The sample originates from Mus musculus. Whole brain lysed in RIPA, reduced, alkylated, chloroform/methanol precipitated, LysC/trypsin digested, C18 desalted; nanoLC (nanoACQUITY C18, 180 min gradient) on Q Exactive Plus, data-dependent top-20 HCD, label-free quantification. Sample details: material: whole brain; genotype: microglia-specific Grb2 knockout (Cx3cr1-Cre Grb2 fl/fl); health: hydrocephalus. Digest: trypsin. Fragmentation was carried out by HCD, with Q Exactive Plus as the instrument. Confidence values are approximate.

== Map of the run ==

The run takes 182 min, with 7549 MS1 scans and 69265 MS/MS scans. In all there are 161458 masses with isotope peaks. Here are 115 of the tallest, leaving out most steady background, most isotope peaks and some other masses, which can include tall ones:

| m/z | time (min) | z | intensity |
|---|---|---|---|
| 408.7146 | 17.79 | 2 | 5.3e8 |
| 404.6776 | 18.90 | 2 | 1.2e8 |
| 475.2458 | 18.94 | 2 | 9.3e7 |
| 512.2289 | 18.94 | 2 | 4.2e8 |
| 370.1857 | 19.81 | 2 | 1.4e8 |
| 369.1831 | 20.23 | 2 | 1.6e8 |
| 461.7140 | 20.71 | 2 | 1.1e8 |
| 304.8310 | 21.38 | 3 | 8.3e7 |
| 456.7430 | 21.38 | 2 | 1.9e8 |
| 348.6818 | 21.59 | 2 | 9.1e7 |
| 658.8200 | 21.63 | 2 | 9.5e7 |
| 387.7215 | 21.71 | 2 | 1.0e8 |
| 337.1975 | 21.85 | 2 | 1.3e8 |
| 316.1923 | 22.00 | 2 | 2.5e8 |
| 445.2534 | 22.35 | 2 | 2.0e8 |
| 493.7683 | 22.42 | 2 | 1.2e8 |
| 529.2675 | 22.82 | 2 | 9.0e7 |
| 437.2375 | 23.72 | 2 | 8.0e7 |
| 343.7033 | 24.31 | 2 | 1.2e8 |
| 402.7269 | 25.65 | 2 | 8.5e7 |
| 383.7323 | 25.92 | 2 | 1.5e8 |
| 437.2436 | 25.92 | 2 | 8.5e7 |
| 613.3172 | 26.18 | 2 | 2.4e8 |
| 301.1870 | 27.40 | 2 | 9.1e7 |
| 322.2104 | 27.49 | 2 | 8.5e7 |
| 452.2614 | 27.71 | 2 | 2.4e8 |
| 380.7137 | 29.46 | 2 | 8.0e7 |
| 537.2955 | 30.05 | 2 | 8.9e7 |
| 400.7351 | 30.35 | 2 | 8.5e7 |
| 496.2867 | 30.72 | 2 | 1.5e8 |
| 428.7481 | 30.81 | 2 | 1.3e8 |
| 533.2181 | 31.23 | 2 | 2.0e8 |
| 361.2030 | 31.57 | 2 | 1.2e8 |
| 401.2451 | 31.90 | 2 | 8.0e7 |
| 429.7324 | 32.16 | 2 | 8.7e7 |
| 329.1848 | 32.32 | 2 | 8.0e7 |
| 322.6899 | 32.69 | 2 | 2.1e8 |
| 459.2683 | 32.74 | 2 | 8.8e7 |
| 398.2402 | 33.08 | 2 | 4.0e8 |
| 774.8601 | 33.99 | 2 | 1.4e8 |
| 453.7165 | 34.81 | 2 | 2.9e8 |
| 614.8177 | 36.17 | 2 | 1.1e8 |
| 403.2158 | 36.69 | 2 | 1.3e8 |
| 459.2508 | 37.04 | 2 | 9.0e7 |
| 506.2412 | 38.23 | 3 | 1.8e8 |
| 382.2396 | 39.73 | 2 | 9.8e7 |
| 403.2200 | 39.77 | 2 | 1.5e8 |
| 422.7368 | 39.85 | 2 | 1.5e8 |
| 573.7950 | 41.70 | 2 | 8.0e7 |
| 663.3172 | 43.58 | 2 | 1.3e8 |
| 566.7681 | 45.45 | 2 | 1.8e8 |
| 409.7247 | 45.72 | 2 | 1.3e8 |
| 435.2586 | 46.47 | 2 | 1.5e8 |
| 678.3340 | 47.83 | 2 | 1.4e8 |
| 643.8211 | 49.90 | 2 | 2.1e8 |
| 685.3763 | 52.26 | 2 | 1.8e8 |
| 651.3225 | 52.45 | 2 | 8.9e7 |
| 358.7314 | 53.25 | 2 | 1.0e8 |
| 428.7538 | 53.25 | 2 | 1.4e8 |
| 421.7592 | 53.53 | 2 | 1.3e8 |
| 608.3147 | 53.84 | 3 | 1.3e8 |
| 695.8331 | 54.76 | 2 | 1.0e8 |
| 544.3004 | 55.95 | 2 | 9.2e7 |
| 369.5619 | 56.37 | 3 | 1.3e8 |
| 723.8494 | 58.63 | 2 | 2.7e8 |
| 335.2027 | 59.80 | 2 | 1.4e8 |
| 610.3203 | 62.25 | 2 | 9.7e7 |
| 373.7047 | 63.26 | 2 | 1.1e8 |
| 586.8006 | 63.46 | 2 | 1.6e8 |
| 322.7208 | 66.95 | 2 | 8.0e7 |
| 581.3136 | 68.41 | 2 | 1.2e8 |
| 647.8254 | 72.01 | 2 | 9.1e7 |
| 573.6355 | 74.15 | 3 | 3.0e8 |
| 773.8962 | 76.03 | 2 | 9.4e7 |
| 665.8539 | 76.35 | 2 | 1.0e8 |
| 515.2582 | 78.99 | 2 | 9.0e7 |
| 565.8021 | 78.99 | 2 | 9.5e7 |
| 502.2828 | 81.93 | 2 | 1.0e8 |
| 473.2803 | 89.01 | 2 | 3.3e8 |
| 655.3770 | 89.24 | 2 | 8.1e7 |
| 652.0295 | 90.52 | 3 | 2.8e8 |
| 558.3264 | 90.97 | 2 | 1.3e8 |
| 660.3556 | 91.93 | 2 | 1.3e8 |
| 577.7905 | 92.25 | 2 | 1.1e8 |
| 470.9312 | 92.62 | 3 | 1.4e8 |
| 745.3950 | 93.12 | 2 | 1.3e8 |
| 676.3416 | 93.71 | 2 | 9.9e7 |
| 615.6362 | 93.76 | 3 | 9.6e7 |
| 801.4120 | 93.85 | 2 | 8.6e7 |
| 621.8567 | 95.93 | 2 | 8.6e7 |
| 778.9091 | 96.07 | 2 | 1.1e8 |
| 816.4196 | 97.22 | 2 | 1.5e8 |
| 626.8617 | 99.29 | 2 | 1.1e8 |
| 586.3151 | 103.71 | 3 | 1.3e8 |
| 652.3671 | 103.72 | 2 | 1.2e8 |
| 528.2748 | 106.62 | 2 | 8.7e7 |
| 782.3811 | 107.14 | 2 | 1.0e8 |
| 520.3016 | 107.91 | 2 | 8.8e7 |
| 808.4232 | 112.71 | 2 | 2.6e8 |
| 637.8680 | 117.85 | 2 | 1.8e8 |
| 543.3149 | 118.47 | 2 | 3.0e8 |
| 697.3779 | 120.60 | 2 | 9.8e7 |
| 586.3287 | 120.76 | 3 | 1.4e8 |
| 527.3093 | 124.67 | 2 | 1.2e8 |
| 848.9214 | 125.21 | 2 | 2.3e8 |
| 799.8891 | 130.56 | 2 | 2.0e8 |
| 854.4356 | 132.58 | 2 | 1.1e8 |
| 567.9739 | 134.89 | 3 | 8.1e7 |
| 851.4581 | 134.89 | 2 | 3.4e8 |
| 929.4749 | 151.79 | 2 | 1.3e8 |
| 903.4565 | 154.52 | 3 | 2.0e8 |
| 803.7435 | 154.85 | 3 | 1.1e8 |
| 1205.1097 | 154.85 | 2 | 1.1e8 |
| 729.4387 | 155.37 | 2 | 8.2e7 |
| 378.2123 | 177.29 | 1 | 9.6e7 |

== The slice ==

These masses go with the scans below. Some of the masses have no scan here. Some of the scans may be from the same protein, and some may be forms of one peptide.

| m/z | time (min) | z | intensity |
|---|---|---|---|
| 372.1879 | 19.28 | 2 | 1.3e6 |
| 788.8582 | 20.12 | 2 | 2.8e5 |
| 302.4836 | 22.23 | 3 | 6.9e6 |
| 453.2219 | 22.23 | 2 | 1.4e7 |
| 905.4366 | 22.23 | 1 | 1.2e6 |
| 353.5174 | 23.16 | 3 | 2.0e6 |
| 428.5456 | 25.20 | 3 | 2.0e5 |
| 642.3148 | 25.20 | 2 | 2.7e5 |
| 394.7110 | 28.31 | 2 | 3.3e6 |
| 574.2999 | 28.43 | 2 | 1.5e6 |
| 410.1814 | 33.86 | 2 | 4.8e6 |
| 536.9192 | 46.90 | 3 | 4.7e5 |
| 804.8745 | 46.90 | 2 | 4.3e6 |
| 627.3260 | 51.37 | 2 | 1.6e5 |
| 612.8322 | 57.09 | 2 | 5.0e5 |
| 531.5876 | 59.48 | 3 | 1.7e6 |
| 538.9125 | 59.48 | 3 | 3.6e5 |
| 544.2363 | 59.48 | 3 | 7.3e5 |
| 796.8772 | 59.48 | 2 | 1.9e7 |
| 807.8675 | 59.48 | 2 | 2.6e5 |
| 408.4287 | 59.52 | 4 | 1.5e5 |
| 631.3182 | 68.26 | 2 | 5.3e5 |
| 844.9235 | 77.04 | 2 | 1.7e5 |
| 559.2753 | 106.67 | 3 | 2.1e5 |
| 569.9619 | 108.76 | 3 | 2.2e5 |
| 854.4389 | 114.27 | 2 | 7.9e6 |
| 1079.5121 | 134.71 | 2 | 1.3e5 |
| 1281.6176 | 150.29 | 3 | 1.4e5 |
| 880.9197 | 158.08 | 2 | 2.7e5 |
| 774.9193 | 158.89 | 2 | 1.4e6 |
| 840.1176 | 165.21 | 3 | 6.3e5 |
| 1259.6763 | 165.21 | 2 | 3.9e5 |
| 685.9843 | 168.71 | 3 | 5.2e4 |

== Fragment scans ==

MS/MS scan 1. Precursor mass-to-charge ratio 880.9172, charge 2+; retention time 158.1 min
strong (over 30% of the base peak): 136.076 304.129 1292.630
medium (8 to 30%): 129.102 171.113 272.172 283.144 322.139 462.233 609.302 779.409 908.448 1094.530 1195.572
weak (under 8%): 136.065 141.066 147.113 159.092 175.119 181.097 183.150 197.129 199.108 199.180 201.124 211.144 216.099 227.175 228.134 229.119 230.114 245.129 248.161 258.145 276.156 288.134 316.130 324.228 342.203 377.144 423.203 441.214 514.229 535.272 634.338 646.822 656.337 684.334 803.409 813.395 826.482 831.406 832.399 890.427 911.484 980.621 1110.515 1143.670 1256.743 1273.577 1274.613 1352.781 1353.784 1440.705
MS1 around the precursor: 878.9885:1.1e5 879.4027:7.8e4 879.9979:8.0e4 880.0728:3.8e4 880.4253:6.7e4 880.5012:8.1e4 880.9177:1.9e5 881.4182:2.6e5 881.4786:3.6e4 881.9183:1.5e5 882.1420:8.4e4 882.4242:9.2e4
Identified fragments:
ion	m/z
y1-H2O	129.102
imm. Y	136.076
b2-H2O	141.066
y1	147.113
imm. W	159.092
int. GL	171.113
int. PT-H2O	181.097
int. PT	199.108
int. FP	245.129
y2-H2O	258.145
y2	276.156
int. TW	288.134
b3-H2O	304.129
int. WE	316.130
b3	322.139
y3	462.233
int. PTWE	514.229
y4	609.302
y10 2+	646.822
int. PTWEGL	684.334
y6	779.409
y7	908.448
y8	1094.530
y9	1195.572
y10-H2O	1274.613
y10	1292.630
Possible sequences:
1. GTYFPTWEGLFWEK | 99%
Protein: Pre-mRNA-processing-splicing factor 8 (Prpf8, Q99PV0)

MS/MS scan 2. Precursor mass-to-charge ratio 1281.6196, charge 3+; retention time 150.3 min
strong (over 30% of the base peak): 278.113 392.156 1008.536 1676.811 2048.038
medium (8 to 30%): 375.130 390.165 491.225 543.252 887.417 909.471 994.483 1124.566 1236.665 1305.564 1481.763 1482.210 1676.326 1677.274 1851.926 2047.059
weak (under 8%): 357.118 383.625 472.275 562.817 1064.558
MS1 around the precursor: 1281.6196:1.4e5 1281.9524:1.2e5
Identified fragments:
ion	m/z
b2	278.113
b3-NH3	375.130
int. PYE	390.165
b3	392.156
y4-NH3	472.275
b4	491.225
y8	909.471
y9	1008.536
y31 2+	1676.326
y19	2047.059
Possible sequences:
1. NYNVPYEPDSVVM[Oxidation]AEAPVGVETDLIDVGFTDDVKK isolated at M+1 | 60%
Protein: IST1 homolog (Ist1, Q9CX00), if the peptide is right

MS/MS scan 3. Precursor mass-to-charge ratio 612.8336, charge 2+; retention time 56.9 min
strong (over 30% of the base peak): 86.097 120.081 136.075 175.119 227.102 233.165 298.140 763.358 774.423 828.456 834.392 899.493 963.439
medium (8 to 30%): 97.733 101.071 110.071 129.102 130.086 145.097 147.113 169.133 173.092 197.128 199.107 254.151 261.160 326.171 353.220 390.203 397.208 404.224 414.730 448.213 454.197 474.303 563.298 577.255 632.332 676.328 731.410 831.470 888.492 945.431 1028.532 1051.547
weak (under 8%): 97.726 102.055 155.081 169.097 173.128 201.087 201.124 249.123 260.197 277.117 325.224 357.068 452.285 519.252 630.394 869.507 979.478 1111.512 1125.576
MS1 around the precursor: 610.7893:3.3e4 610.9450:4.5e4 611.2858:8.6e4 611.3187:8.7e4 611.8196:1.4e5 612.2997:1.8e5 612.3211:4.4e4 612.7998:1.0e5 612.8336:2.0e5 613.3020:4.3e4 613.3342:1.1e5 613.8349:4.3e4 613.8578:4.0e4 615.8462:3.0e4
Identified fragments:
ion	m/z
imm. L/I	86.097
imm. Q	101.071
imm. E	102.055
a2	169.133
y1	175.119
b2	197.128
int. PEA	298.140
b3	326.171
b4	397.208
y3	404.224
y7 2+	414.730
y4	519.252
y10 2+	563.298
y5	632.332
y6	731.410
y7	828.456
y8	899.493
y9	1028.532
Possible sequences:
1. VPEAPVIDTQR | 99%
Protein: Tripartite motif-containing protein 46 (Trim46, Q7TNM2)
Apparently also in the isolation window: LFEASVETGDR, charge 2, m/z 612.30; its peaks: b2 261.160, b3 390.203, y4 448.213, y5 577.255, y6 676.328, y7 763.358, y8 834.392, y9 963.439

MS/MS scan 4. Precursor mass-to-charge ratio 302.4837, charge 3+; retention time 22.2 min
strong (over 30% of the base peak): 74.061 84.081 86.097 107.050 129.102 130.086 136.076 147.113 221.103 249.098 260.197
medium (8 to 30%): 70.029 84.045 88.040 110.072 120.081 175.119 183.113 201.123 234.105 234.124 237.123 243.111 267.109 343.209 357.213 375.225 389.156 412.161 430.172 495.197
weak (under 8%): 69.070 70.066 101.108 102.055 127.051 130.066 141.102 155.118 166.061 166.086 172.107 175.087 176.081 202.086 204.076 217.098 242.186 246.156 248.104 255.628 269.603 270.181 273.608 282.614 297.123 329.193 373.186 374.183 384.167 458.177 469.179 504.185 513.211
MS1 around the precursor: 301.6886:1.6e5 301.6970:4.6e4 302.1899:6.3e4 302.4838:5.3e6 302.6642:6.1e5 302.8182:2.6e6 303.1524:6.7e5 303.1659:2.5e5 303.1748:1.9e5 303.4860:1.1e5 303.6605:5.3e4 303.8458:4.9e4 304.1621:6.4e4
Identified fragments:
ion	m/z
y1 2+	74.061
imm. E-H2O	84.045
imm. K-NH3	84.081
imm. L/I	86.097
imm. D	88.040
imm. K	101.108
a1	102.055
imm. H	110.072
y1-H2O	129.102
y1-NH3	130.086
imm. Y	136.076
y1	147.113
y2-H2O	242.186
b2-H2O	249.098
y2	260.197
b2	267.109
y3-H2O	357.213
y3	375.225
b3-H2O	412.161
b3	430.172
b4-H2O	513.211
Possible sequences:
1. EHYTDLK | 99%
Protein: Nucleoside diphosphate kinase A (Nme1, P15532)

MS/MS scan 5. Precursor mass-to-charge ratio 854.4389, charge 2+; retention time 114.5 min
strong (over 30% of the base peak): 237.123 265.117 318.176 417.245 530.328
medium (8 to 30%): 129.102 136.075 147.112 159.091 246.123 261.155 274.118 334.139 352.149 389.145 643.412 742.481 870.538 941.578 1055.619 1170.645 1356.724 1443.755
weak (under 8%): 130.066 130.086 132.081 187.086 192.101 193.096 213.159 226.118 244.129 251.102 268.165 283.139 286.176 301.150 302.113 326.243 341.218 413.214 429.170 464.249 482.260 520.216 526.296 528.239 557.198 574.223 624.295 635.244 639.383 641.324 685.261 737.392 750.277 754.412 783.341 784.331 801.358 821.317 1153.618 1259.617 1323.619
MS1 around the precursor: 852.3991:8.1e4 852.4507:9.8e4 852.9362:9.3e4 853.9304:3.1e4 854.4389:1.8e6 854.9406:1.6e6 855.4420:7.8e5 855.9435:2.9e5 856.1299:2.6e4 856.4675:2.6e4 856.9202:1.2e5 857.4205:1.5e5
Identified fragments:
ion	m/z
y1-H2O	129.102
y1-NH3	130.086
imm. Y	136.075
y1	147.112
imm. W	159.091
int. VL	213.159
a2	237.123
y2-NH3	244.129
int. SW-CO	246.123
int. YS	251.102
y2	261.155
b2	265.117
int. SW	274.118
y3-NH3	301.150
int. WD	302.113
y3	318.176
int. VLL	326.243
b3-H2O	334.139
int. QVL	341.218
b3	352.149
int. SWD	389.145
int. NAQV	413.214
y4	417.245
int. DNAQ	429.170
b4-H2O	520.216
y5	530.328
b5-H2O	635.244
y6	643.412
y7	742.481
b6-NH3	750.277
y8	870.538
y9	941.578
y10	1055.619
y11-NH3	1153.618
y11	1170.645
y12	1356.724
y13	1443.755
Possible sequences:
1. TYSWDNAQVLLVGNK | 70%
2. TYSWDNAQVILVGNK | 30%
Mass alone cannot separate the I and L versions.
Protein: Ras-related protein Rab-3A (Rab3a, P63011) (or a close relative)

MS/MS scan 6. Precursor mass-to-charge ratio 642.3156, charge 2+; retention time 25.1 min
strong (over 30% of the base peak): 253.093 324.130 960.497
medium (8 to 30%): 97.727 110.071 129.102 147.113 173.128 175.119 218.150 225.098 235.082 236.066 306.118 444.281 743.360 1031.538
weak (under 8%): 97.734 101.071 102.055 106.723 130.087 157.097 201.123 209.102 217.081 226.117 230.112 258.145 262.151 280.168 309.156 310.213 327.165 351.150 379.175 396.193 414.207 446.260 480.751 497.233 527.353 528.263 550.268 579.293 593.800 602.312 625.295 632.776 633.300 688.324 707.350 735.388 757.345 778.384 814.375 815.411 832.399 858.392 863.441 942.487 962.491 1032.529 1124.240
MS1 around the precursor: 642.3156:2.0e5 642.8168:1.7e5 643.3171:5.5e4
Identified fragments:
ion	m/z
imm. H	110.071
y1-H2O	129.102
y1-NH3	130.087
y1	147.113
y2-NH3	201.123
int. HA	209.102
y2	218.150
a2	225.098
int. APG	226.117
int. GAT	230.112
b2-H2O	235.082
b2	253.093
b3-H2O	306.118
b3	324.130
int. PGAT	327.165
y4	446.260
y10 2+	480.751
y7	735.388
y9	863.441
y10-H2O	942.487
y10	960.497
y11	1031.538
Possible sequences:
1. DHAPGATSTLDAK | 99%
Protein: G protein-regulated inducer of neurite outgrowth 3 (Gprin3, Q8BWS5)

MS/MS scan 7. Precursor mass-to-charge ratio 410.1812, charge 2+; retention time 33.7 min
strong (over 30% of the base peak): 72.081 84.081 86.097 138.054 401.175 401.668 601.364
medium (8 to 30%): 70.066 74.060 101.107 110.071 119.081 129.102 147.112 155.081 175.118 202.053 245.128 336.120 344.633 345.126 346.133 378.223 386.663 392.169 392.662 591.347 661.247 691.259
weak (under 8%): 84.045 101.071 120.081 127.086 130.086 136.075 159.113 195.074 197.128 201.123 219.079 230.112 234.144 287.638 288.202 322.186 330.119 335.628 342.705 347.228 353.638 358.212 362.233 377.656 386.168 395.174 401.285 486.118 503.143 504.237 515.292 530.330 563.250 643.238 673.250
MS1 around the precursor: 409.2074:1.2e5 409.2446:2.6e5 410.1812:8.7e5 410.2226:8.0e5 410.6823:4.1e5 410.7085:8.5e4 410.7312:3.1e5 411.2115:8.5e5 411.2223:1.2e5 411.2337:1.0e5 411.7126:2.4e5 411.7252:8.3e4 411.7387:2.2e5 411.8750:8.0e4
Identified fragments: none
Possible sequences: unidentified

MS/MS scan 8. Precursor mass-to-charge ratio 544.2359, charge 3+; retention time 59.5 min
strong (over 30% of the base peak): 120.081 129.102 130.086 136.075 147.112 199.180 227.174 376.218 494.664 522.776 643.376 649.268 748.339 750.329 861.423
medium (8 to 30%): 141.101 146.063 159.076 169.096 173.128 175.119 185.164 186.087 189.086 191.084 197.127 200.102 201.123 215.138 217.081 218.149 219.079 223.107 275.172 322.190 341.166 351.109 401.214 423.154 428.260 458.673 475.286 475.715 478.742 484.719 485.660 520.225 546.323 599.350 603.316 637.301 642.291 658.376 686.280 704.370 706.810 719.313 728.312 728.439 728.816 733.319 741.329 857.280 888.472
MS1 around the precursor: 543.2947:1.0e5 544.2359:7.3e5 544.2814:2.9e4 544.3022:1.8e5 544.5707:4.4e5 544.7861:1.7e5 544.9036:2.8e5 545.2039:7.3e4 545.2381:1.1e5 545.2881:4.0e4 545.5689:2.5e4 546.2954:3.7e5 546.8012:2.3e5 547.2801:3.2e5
Identified fragments:
ion	m/z
y1-H2O	129.102
y1-NH3	130.086
y1	147.112
a2	191.084
y2-NH3	201.123
y2	218.149
b2	219.079
y3	275.172
y7 2+	322.190
y4	376.218
y5	475.286
y10-H2O 2+	475.715
y10 2+	484.719
y6	546.323
y13 2+	642.291
y7	643.376
y14 2+	706.810
y15-H2O 2+	741.329
y15 2+	750.329
Possible sequences:
1. MSESLDTADPAVTGAK + a calcium ion in place of two protons (+37.947 Da) (site open) | 90%
Protein: Ras-related protein Rab-3A (Rab3a, P63011)

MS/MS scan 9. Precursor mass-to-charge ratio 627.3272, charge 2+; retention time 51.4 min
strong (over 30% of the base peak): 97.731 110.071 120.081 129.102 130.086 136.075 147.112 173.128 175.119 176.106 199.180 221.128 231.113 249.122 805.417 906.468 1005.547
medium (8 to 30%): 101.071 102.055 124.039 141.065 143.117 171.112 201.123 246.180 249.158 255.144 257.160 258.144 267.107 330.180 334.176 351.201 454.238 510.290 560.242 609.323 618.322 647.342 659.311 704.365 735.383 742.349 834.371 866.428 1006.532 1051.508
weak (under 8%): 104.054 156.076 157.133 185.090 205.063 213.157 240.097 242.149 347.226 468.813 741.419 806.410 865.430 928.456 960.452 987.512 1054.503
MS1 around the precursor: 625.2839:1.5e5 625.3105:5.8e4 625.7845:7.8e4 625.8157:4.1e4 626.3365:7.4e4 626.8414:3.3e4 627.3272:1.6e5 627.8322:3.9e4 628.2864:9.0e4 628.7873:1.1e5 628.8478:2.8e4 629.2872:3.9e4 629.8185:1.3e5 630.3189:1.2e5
Identified fragments:
ion	m/z
imm. H	110.071
imm. F	120.081
y1-H2O	129.102
y1-NH3	130.086
imm. Y	136.075
y1	147.112
int. TV-CO	173.128
int. TV	201.123
a2	221.128
b2-H2O	231.113
y2	246.180
b2	249.122
b3-H2O	330.180
y3	347.226
y4	510.290
parent-H2O 2+	618.322
y5	647.342
y6	704.365
y7	805.417
y8	906.468
y9-H2O	987.512
y9	1005.547
Possible sequences:
1. FTVTTGHYTVK | 99%
Protein: Trafficking protein particle complex subunit 10 (Trappc10, Q3TLI0)

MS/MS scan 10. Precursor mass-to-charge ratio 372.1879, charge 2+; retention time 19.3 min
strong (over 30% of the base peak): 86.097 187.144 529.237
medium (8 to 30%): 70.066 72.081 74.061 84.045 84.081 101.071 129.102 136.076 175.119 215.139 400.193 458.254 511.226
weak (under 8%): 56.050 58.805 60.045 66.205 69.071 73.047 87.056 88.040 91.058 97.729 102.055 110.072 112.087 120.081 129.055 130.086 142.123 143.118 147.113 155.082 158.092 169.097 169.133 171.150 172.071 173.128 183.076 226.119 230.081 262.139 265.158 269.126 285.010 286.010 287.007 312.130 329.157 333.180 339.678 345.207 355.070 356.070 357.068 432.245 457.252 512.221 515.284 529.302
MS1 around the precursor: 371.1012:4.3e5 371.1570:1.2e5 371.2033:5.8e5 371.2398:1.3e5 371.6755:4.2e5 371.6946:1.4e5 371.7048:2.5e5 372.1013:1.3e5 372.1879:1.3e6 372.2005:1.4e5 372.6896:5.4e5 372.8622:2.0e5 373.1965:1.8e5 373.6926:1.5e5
Identified fragments:
ion	m/z
imm. S	60.045
imm. V	72.081
a1	74.061
imm. K-NH3	84.081
imm. D	88.040
imm. H	110.072
y1-H2O	129.102
y1-NH3	130.086
y1	147.113
y2	262.139
Possible sequences:
1. TSGHVDK | 80%
Protein: Glycine--tRNA ligase (Gars1, Q9CZD3), if the peptide is right

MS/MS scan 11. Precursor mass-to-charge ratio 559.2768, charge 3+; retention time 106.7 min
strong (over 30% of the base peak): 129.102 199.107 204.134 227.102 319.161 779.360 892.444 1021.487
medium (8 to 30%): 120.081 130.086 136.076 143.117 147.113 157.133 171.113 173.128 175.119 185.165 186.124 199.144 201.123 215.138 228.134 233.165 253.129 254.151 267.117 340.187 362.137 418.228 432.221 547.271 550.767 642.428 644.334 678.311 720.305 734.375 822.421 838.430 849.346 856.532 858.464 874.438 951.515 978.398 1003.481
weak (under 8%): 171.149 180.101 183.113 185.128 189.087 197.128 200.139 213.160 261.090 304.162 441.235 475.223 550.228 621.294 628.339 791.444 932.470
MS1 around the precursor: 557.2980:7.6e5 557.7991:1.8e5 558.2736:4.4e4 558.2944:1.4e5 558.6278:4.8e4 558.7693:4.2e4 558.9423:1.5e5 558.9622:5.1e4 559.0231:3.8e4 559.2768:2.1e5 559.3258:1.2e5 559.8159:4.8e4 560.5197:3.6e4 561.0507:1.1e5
Identified fragments:
ion	m/z
y1	175.119
b3-H2O	254.151
y2	304.162
y3	432.221
y5	720.305
y6	849.346
y7	978.398
Possible sequences:
1. ASLLQAIEEC[Carbamidomethyl]QQER isolated at M+1 | 90%
Protein: Tripartite motif-containing protein 46 (Trim46, Q7TNM2)

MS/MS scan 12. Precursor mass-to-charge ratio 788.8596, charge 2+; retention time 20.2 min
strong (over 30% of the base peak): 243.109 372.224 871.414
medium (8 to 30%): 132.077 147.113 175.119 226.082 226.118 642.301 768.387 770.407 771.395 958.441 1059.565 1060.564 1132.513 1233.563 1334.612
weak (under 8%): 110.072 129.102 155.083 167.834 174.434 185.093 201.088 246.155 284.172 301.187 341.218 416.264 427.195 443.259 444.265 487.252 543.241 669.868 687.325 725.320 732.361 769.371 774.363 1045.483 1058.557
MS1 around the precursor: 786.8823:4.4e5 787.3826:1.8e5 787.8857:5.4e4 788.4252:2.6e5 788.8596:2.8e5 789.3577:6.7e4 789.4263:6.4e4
Identified fragments:
ion	m/z
y1-H2O	129.102
y1	147.113
b2-NH3	226.082
b2	243.109
b4-H2O	427.195
y7	774.363
y8	871.414
y9	958.441
y10	1045.483
y11	1132.513
y12	1233.563
y13	1334.612
Possible sequences:
1. NQTTSSSPPSDNVDK | 99%
Protein: TRPM8 channel-associated factor 1 (Tcaf1, Q8BNE1)

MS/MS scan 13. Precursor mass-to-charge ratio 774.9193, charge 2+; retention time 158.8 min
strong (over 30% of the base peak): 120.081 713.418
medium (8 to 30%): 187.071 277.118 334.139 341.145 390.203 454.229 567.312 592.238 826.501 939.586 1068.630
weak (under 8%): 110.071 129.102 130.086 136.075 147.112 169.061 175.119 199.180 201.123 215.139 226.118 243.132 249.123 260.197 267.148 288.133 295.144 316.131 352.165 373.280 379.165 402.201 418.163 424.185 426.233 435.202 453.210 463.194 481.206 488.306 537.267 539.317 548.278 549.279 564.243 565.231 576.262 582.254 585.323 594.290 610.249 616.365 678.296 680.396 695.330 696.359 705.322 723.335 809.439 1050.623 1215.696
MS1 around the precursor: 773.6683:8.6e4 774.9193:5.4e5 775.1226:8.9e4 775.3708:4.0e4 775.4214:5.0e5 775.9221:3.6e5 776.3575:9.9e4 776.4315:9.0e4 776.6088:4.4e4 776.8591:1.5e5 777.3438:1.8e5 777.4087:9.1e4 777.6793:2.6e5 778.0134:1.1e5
Identified fragments:
ion	m/z
imm. F	120.081
y1-H2O	129.102
y1-NH3	130.086
y1	147.112
b2-H2O	169.061
b2	187.071
int. EL-CO	215.139
int. PQ	226.118
int. EL	243.132
int. FE-CO	249.123
y2	260.197
int. FF-CO	267.148
int. FE	277.118
int. FF	295.144
b3-H2O	316.131
b3	334.139
int. PQD	341.145
int. GFF	352.165
y3	373.280
int. FEL	390.203
int. FFE	424.185
a4	453.210
int. IPQD	454.229
b4-H2O	463.194
b4	481.206
y4	488.306
int. FFEL	537.267
int. PQDLI	567.312
a5	582.254
b5-H2O	592.238
b5	610.249
y5	616.365
b6-H2O	705.322
y6	713.418
b6	723.335
y7	826.501
y8	939.586
y9-H2O	1050.623
y9	1068.630
y10	1215.696
Possible sequences:
1. EGFFELIPQDLIK | 99%
Protein: E3 ubiquitin-protein ligase NEDD4 (Nedd4, P46935)

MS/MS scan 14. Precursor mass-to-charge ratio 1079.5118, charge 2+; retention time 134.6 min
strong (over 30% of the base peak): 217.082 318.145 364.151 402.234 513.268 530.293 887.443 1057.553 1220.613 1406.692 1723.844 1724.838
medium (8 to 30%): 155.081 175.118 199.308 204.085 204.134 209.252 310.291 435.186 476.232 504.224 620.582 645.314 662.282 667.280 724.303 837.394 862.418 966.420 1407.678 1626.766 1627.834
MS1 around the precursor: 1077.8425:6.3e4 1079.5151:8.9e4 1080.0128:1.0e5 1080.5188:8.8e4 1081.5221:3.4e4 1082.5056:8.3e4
Identified fragments:
ion	m/z
int. PG	155.081
y2	204.134
b2	217.082
int. PGY	318.145
b3	364.151
y4	402.234
b4	435.186
int. PGYW	504.224
y5-NH3	513.268
y5	530.293
y6	645.314
int. PGYWYG	724.303
y15 2+	862.418
y8	887.443
y10	1057.553
y11	1220.613
y12	1406.692
y14	1626.766
y15	1723.844
y15 13C	1724.838
Possible sequences:
1. TDFAPGYWYGIELDQPTGK | 99%
Protein: CAP-Gly domain-containing linker protein 3 (Clip3, B9EHT4)

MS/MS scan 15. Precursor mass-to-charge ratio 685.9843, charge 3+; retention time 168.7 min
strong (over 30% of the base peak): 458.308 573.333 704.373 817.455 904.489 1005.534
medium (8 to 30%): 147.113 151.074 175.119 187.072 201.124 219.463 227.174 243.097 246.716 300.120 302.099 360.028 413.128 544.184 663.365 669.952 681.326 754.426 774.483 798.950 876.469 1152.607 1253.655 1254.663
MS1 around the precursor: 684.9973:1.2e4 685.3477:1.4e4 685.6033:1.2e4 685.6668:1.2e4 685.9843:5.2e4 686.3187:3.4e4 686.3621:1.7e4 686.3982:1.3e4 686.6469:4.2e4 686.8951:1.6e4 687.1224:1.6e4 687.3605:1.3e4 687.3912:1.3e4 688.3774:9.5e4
Identified fragments:
ion	m/z
y1	175.119
int. EG	187.072
int. SI	201.124
b2	243.097
b3	300.120
int. GED	302.099
y4	458.308
b5	544.184
y5	573.333
y6	704.373
y7	817.455
y8	904.489
y9	1005.534
y10	1152.607
y11	1253.655
y11 13C	1254.663
Possible sequences:
1. [Acetyl]-AEGEDMQTFTSIMDALVR | 99%
Protein: Tripartite motif-containing protein 46 (Trim46, Q7TNM2)

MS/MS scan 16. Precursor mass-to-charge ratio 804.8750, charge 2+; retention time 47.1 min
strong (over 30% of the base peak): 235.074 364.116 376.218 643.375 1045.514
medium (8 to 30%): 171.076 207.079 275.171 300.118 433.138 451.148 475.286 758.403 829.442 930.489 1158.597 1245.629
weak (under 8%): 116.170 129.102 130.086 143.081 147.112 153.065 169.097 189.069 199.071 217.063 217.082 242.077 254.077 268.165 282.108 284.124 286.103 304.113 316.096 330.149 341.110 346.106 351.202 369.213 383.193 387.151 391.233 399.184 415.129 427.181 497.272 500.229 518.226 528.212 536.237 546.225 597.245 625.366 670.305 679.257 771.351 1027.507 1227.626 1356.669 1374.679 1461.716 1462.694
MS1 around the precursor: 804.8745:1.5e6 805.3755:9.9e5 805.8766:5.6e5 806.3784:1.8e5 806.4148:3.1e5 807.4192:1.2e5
Relative to scan 8, this peptide measures about 21.95 Da lighter. The peaks in common include that scan's y1, y3, y4, y5 and y7.
Identified fragments:
ion	m/z
y1-H2O	129.102
y1-NH3	130.086
y1	147.112
int. PA	169.097
b2-CH4SO	171.076
int. SE-H2O	199.071
a2	207.079
b2-H2O	217.063
int. SE	217.082
b2	235.074
int. PAV	268.165
y3	275.171
int. ADP	284.124
int. SES-H2O	286.103
b3-CH4SO	300.118
int. SES	304.113
b3-H2O	346.106
b3	364.116
int. PAVT	369.213
y4	376.218
int. DPAV	383.193
b4-CH4SO	387.151
b4-H2O	433.138
b4	451.148
y5	475.286
int. PAVTGA	497.272
b5-H2O	546.225
y7-H2O	625.366
y7	643.375
b6	679.257
y8	758.403
y9	829.442
y10	930.489
y11-H2O	1027.507
y11	1045.514
y12	1158.597
y13-H2O	1227.626
y13	1245.629
y14-H2O	1356.669
y14	1374.679
y15	1461.716
Possible sequences:
1. M[Oxidation]SESLDTADPAVTGAK | 99%
Protein: Ras-related protein Rab-3A (Rab3a, P63011)

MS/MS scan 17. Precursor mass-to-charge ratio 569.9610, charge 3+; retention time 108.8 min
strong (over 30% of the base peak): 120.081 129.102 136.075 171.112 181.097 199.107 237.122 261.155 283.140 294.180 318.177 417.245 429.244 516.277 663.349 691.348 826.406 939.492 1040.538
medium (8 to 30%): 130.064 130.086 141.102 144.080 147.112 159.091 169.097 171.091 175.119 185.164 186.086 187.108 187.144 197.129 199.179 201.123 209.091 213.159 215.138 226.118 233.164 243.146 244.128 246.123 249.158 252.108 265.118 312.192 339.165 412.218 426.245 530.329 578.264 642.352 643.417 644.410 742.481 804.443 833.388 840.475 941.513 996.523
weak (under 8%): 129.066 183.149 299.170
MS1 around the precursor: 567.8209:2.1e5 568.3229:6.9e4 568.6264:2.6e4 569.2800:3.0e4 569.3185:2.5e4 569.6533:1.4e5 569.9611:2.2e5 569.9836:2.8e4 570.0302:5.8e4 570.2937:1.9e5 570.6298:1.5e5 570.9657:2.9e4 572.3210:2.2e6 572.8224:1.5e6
Identified fragments:
ion	m/z
y1-H2O	129.102
y1-NH3	130.086
imm. Y	136.075
y1	147.112
imm. W	159.091
a2	237.122
y2-H2O	243.146
y2-NH3	244.128
y2	261.155
b2	265.118
int. AQV	299.170
y3	318.177
y4	417.245
y5	530.329
y6	643.417
y7	742.481
Possible sequences:
1. TYSWDNAQVLLVGNK | 70%
2. TYSWDNAQVILVGNK | 30%
Mass alone cannot separate the I and L versions.
Protein: Ras-related protein Rab-3A (Rab3a, P63011) (or a close relative)

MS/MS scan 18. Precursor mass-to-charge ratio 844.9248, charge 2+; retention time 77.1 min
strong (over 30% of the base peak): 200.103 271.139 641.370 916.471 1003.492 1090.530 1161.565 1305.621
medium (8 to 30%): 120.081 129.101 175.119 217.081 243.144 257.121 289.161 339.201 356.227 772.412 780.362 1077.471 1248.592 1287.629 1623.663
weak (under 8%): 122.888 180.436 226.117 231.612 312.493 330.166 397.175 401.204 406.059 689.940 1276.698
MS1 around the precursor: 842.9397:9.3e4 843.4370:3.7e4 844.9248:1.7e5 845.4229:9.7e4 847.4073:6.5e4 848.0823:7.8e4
Identified fragments:
ion	m/z
y1	175.119
b3	200.103
a4	243.144
b4	271.139
y6	641.370
y7	772.412
y9	916.471
y10	1003.492
y11	1090.530
y12	1161.565
y13	1248.592
y14	1305.621
Possible sequences:
1. AAGALGSASSGSMPNLAAR | 99%
Protein: FERM domain-containing protein 4A (Frmd4a, Q8BIE6)

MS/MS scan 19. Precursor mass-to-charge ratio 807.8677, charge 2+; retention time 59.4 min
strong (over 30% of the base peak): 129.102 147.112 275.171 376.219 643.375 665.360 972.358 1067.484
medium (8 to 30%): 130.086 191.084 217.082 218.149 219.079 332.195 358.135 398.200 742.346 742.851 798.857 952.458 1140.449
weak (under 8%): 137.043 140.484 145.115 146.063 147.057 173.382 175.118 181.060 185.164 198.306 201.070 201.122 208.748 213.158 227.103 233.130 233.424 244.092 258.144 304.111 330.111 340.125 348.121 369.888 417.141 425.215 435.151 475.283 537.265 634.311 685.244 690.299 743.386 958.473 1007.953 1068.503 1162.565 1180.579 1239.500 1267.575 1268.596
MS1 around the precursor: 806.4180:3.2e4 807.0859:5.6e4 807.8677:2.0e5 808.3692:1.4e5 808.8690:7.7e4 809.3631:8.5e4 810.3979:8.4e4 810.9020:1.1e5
Relative to scan 16, the neutral mass is about 5.99 Da heavier. The peaks in common include scan 16's y1, y3, y4, y5 and y7.
Identified fragments:
ion	m/z
y1-H2O	129.102
y1-NH3	130.086
y1	147.112
a2	191.084
b2-H2O	201.070
y2-NH3	201.122
int. SE	217.082
y2	218.149
b2	219.079
y3-NH3	258.144
y3	275.171
int. SES	304.111
b3-H2O	330.111
b3	348.121
y4	376.219
b4-H2O	417.141
b4	435.151
y5	475.283
y13 2+	634.311
y7	643.375
y15 2+	742.346
y15 2+ 13C	742.851
parent-H2O 2+	798.857
y10	952.458
b9	972.358
y11	1067.484
b11	1140.449
y12-H2O	1162.565
y12	1180.579
b12	1239.500
Possible sequences:
1. MSESLDTADPAVTGAK, carrying a sodium ion in place of a proton (+21.982 Da) at an undetermined site | 90%
Protein: Ras-related protein Rab-3A (Rab3a, P63011)

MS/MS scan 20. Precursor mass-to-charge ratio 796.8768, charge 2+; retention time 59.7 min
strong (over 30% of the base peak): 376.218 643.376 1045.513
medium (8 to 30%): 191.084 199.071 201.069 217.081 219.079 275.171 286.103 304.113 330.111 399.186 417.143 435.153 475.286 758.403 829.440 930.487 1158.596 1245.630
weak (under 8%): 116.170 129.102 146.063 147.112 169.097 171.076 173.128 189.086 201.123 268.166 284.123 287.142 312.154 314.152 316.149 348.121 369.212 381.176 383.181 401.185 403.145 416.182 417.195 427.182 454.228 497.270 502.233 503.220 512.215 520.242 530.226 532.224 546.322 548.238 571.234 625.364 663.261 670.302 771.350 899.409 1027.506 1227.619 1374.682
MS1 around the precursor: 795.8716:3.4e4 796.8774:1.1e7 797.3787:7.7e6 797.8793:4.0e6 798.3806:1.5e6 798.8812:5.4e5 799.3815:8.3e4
Compared with scan 16, the neutral mass is about 16.00 Da lighter. The peaks in common include scan 16's y7, y8, y9, y10, y11, y12, y13 and y14. Moved by the same mass: scan 16's b2 to 219.079, b3 to 348.121, b4 to 435.153, b6 to 663.261.
Identified fragments:
ion	m/z
y1-H2O	129.102
y1	147.112
int. PA	169.097
int. SE-CO	189.086
a2	191.084
int. SE-H2O	199.071
b2-H2O	201.069
y2-NH3	201.123
int. SE	217.081
b2	219.079
int. PAV	268.166
y3	275.171
int. ADP	284.123
int. SES-H2O	286.103
int. SES	304.113
int. SLD	316.149
b3-H2O	330.111
b3	348.121
int. PAVT	369.212
y4	376.218
int. DTAD	403.145
b4-H2O	417.143
int. SESL	417.195
b4	435.153
y5	475.286
int. PAVTGA	497.270
a5	520.242
b5-H2O	530.226
y6	546.322
b5	548.238
y7-H2O	625.364
y7	643.376
b6	663.261
y8	758.403
y9	829.440
y10	930.487
y11-H2O	1027.506
y11	1045.513
y12	1158.596
y13-H2O	1227.619
y13	1245.630
y14	1374.682
Possible sequences:
1. MSESLDTADPAVTGAK | 99%
Protein: Ras-related protein Rab-3A (Rab3a, P63011)

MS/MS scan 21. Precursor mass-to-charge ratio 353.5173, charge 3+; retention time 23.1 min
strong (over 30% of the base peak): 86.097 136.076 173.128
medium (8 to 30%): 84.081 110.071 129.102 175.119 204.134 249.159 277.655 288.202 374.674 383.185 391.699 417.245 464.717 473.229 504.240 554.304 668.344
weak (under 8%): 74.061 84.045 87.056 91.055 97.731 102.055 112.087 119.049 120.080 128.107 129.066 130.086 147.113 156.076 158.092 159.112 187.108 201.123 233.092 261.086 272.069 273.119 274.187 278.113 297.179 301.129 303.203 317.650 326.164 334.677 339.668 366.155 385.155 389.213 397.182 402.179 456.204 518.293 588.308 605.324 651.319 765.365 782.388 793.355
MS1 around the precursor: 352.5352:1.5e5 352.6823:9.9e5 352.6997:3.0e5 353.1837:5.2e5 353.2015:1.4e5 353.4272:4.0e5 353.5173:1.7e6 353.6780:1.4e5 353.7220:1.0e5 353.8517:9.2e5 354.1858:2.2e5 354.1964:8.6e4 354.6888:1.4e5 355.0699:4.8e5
Identified fragments:
ion	m/z
imm. E-H2O	84.045
imm. L/I	86.097
imm. N	87.056
imm. E	102.055
imm. H	110.071
imm. R-NH3	112.087
imm. Y	136.076
y1-NH3	158.092
y1	175.119
a2	249.159
y4 2+	277.655
int. YN	278.113
y2	288.202
y5-NH3 2+	326.164
y5 2+	334.677
y6-NH3 2+	383.185
y6 2+	391.699
y3	417.245
y7-NH3 2+	464.717
y7 2+	473.229
y4	554.304
y5-NH3	651.319
y5	668.344
y6-NH3	765.365
y6	782.388
Possible sequences:
1. LYNNHEIR | 99%
Protein: Heterogeneous nuclear ribonucleoprotein Q (Syncrip, Q7TMK9)

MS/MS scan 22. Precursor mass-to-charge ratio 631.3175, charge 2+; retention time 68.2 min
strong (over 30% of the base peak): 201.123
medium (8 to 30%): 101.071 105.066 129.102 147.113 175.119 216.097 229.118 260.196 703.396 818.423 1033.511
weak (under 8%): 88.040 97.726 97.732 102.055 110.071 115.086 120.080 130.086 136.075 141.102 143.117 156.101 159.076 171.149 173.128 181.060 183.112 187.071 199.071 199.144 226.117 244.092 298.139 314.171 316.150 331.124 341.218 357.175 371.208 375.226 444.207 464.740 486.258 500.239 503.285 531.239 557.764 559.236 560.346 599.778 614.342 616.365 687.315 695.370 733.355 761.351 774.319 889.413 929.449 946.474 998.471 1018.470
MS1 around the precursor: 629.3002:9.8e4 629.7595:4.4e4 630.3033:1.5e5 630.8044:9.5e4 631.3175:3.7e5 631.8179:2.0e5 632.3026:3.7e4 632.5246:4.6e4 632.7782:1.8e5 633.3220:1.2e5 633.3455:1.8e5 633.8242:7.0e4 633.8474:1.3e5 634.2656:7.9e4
Identified fragments:
ion	m/z
a1	88.040
imm. Q	101.071
y1-H2O	129.102
y1-NH3	130.086
y1	147.113
a2	201.123
int. SQ	216.097
b2	229.118
int. QD	244.092
y2	260.196
b3-H2O	298.139
b3	316.150
int. SQD	331.124
int. LQD	357.175
y3	375.226
b4	444.207
y8-H2O 2+	464.740
y4-NH3	486.258
y4	503.285
a5	531.239
b5	559.236
y5	616.365
y6	703.396
y7	818.423
y8-NH3	929.449
y8	946.474
y9	1033.511
Possible sequences:
1. DISQDSLQDIK | 99%
Protein: E3 ubiquitin-protein ligase ARIH1 (Arih1, Q9Z1K5)

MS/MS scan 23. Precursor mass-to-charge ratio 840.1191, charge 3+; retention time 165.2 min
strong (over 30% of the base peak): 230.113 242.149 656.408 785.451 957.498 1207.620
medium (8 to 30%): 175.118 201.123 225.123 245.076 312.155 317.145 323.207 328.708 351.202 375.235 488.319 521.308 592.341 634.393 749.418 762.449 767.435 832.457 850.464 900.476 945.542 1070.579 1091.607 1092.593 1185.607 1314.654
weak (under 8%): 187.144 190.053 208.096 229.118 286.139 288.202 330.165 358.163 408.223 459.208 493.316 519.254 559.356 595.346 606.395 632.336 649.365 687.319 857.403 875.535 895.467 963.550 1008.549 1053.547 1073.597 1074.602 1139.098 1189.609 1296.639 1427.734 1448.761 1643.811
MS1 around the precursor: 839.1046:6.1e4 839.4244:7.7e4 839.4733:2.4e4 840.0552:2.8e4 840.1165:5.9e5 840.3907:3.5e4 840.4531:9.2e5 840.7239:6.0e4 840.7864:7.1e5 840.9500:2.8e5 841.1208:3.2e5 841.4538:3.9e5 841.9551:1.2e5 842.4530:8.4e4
Identified fragments:
ion	m/z
y1	175.118
int. LS	201.123
b2-NH3	225.123
int. LD	229.118
b2	242.149
int. ED	245.076
int. DLG	286.139
y2	288.202
int. LDT-H2O	312.155
y6 2+	328.708
int. LDT	330.165
int. PGPV	351.202
int. IED	358.163
y3	375.235
int. PGPVG	408.223
int. DTIE	459.208
y4	488.319
int. PGPVGL	521.308
y5	559.356
b6	592.341
int. PVGLLD	595.346
b7-NH3	632.336
b7	649.365
y6	656.408
b8	762.449
y7-H2O	767.435
y7	785.451
b9	875.535
y8	900.476
y9	957.498
y10-NH3	1053.547
y10	1070.579
b11-H2O	1073.597
b11-H2O 13C	1074.602
b11	1091.607
y22 2+	1139.098
y11	1185.607
y12-H2O	1296.639
y12	1314.654
y13	1427.734
b14	1448.761
y15	1643.811
Possible sequences:
1. LQPGPVGLLDTIEDLGDEPALSLR | 99%
Protein: Receptor expression-enhancing protein 2 (Reep2, Q8VCD6)

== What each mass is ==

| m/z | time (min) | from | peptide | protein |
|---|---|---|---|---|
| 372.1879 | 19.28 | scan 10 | TSGHVDK (uncertain) | Gars1, if the peptide is right |
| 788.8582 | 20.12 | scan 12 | NQTTSSSPPSDNVDK | Tcaf1 |
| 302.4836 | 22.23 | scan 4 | EHYTDLK | Nme1 |
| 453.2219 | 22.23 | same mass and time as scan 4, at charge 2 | EHYTDLK | Nme1 |
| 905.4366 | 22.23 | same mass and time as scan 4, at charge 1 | EHYTDLK | Nme1 |
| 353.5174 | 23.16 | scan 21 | LYNNHEIR | Syncrip |
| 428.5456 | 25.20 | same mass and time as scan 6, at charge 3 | DHAPGATSTLDAK | Gprin3 |
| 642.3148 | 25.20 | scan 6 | DHAPGATSTLDAK | Gprin3 |
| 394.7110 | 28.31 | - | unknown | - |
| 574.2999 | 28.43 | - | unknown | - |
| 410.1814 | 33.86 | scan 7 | unknown | - |
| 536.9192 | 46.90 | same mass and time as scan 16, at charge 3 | M[Oxidation]SESLDTADPAVTGAK | Rab3a |
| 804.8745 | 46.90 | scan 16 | M[Oxidation]SESLDTADPAVTGAK | Rab3a |
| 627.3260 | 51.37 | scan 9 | FTVTTGHYTVK | Trappc10 |
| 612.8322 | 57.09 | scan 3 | VPEAPVIDTQR | Trim46 |
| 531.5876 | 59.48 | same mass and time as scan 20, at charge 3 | MSESLDTADPAVTGAK | Rab3a |
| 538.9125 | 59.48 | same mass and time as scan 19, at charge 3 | MSESLDTADPAVTGAK + a sodium ion in place of a proton (+21.982 Da) (site open) | Rab3a |
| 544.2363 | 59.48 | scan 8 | MSESLDTADPAVTGAK + a calcium ion in place of two protons (+37.947 Da) (site open) | Rab3a |
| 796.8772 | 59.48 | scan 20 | MSESLDTADPAVTGAK | Rab3a |
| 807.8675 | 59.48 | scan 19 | MSESLDTADPAVTGAK and a sodium ion in place of a proton (+21.982 Da), position not fixed by the fragments | Rab3a |
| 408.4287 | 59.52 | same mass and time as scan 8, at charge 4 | MSESLDTADPAVTGAK + a calcium ion in place of two protons (+37.947 Da) (site open) | Rab3a |
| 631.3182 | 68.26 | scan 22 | DISQDSLQDIK | Arih1 |
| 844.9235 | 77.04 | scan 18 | AAGALGSASSGSMPNLAAR | Frmd4a |
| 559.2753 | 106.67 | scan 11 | ASLLQAIEEC[Carbamidomethyl]QQER isolated at M+1 | Trim46 |
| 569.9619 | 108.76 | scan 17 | TYSWDNAQVLLVGNK (I or L uncertain) | Rab3a (or a close relative) |
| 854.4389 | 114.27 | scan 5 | TYSWDNAQVLLVGNK (I or L uncertain) | Rab3a (or a close relative) |
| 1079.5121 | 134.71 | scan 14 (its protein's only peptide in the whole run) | TDFAPGYWYGIELDQPTGK | Clip3 (rests on one peptide) |
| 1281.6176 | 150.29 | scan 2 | NYNVPYEPDSVVM[Oxidation]AEAPVGVETDLIDVGFTDDVKK isolated at M+1 (uncertain) | Ist1, if the peptide is right |
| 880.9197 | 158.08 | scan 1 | GTYFPTWEGLFWEK | Prpf8 |
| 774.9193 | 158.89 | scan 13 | EGFFELIPQDLIK | Nedd4 |
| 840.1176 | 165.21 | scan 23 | LQPGPVGLLDTIEDLGDEPALSLR | Reep2 |
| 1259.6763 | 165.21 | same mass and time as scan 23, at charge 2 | LQPGPVGLLDTIEDLGDEPALSLR | Reep2 |
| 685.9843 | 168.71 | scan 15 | [Acetyl]-AEGEDMQTFTSIMDALVR | Trim46 |

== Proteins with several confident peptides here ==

- Scans 3, 11 and 15: 3 peptides of Tripartite motif-containing protein 46 (Trim46, Q7TNM2). These scans cover residues 2-19, 329-342 and 429-439 of its 759 residues.
- Scans 5, 8, 16, 17, 19 and 20: 2 peptides of Ras-related protein Rab-3A (Rab3a, P63011). These scans cover residues 122-136 and 187-202 of its 220 residues. 1 of the peptides could also come from a close relative.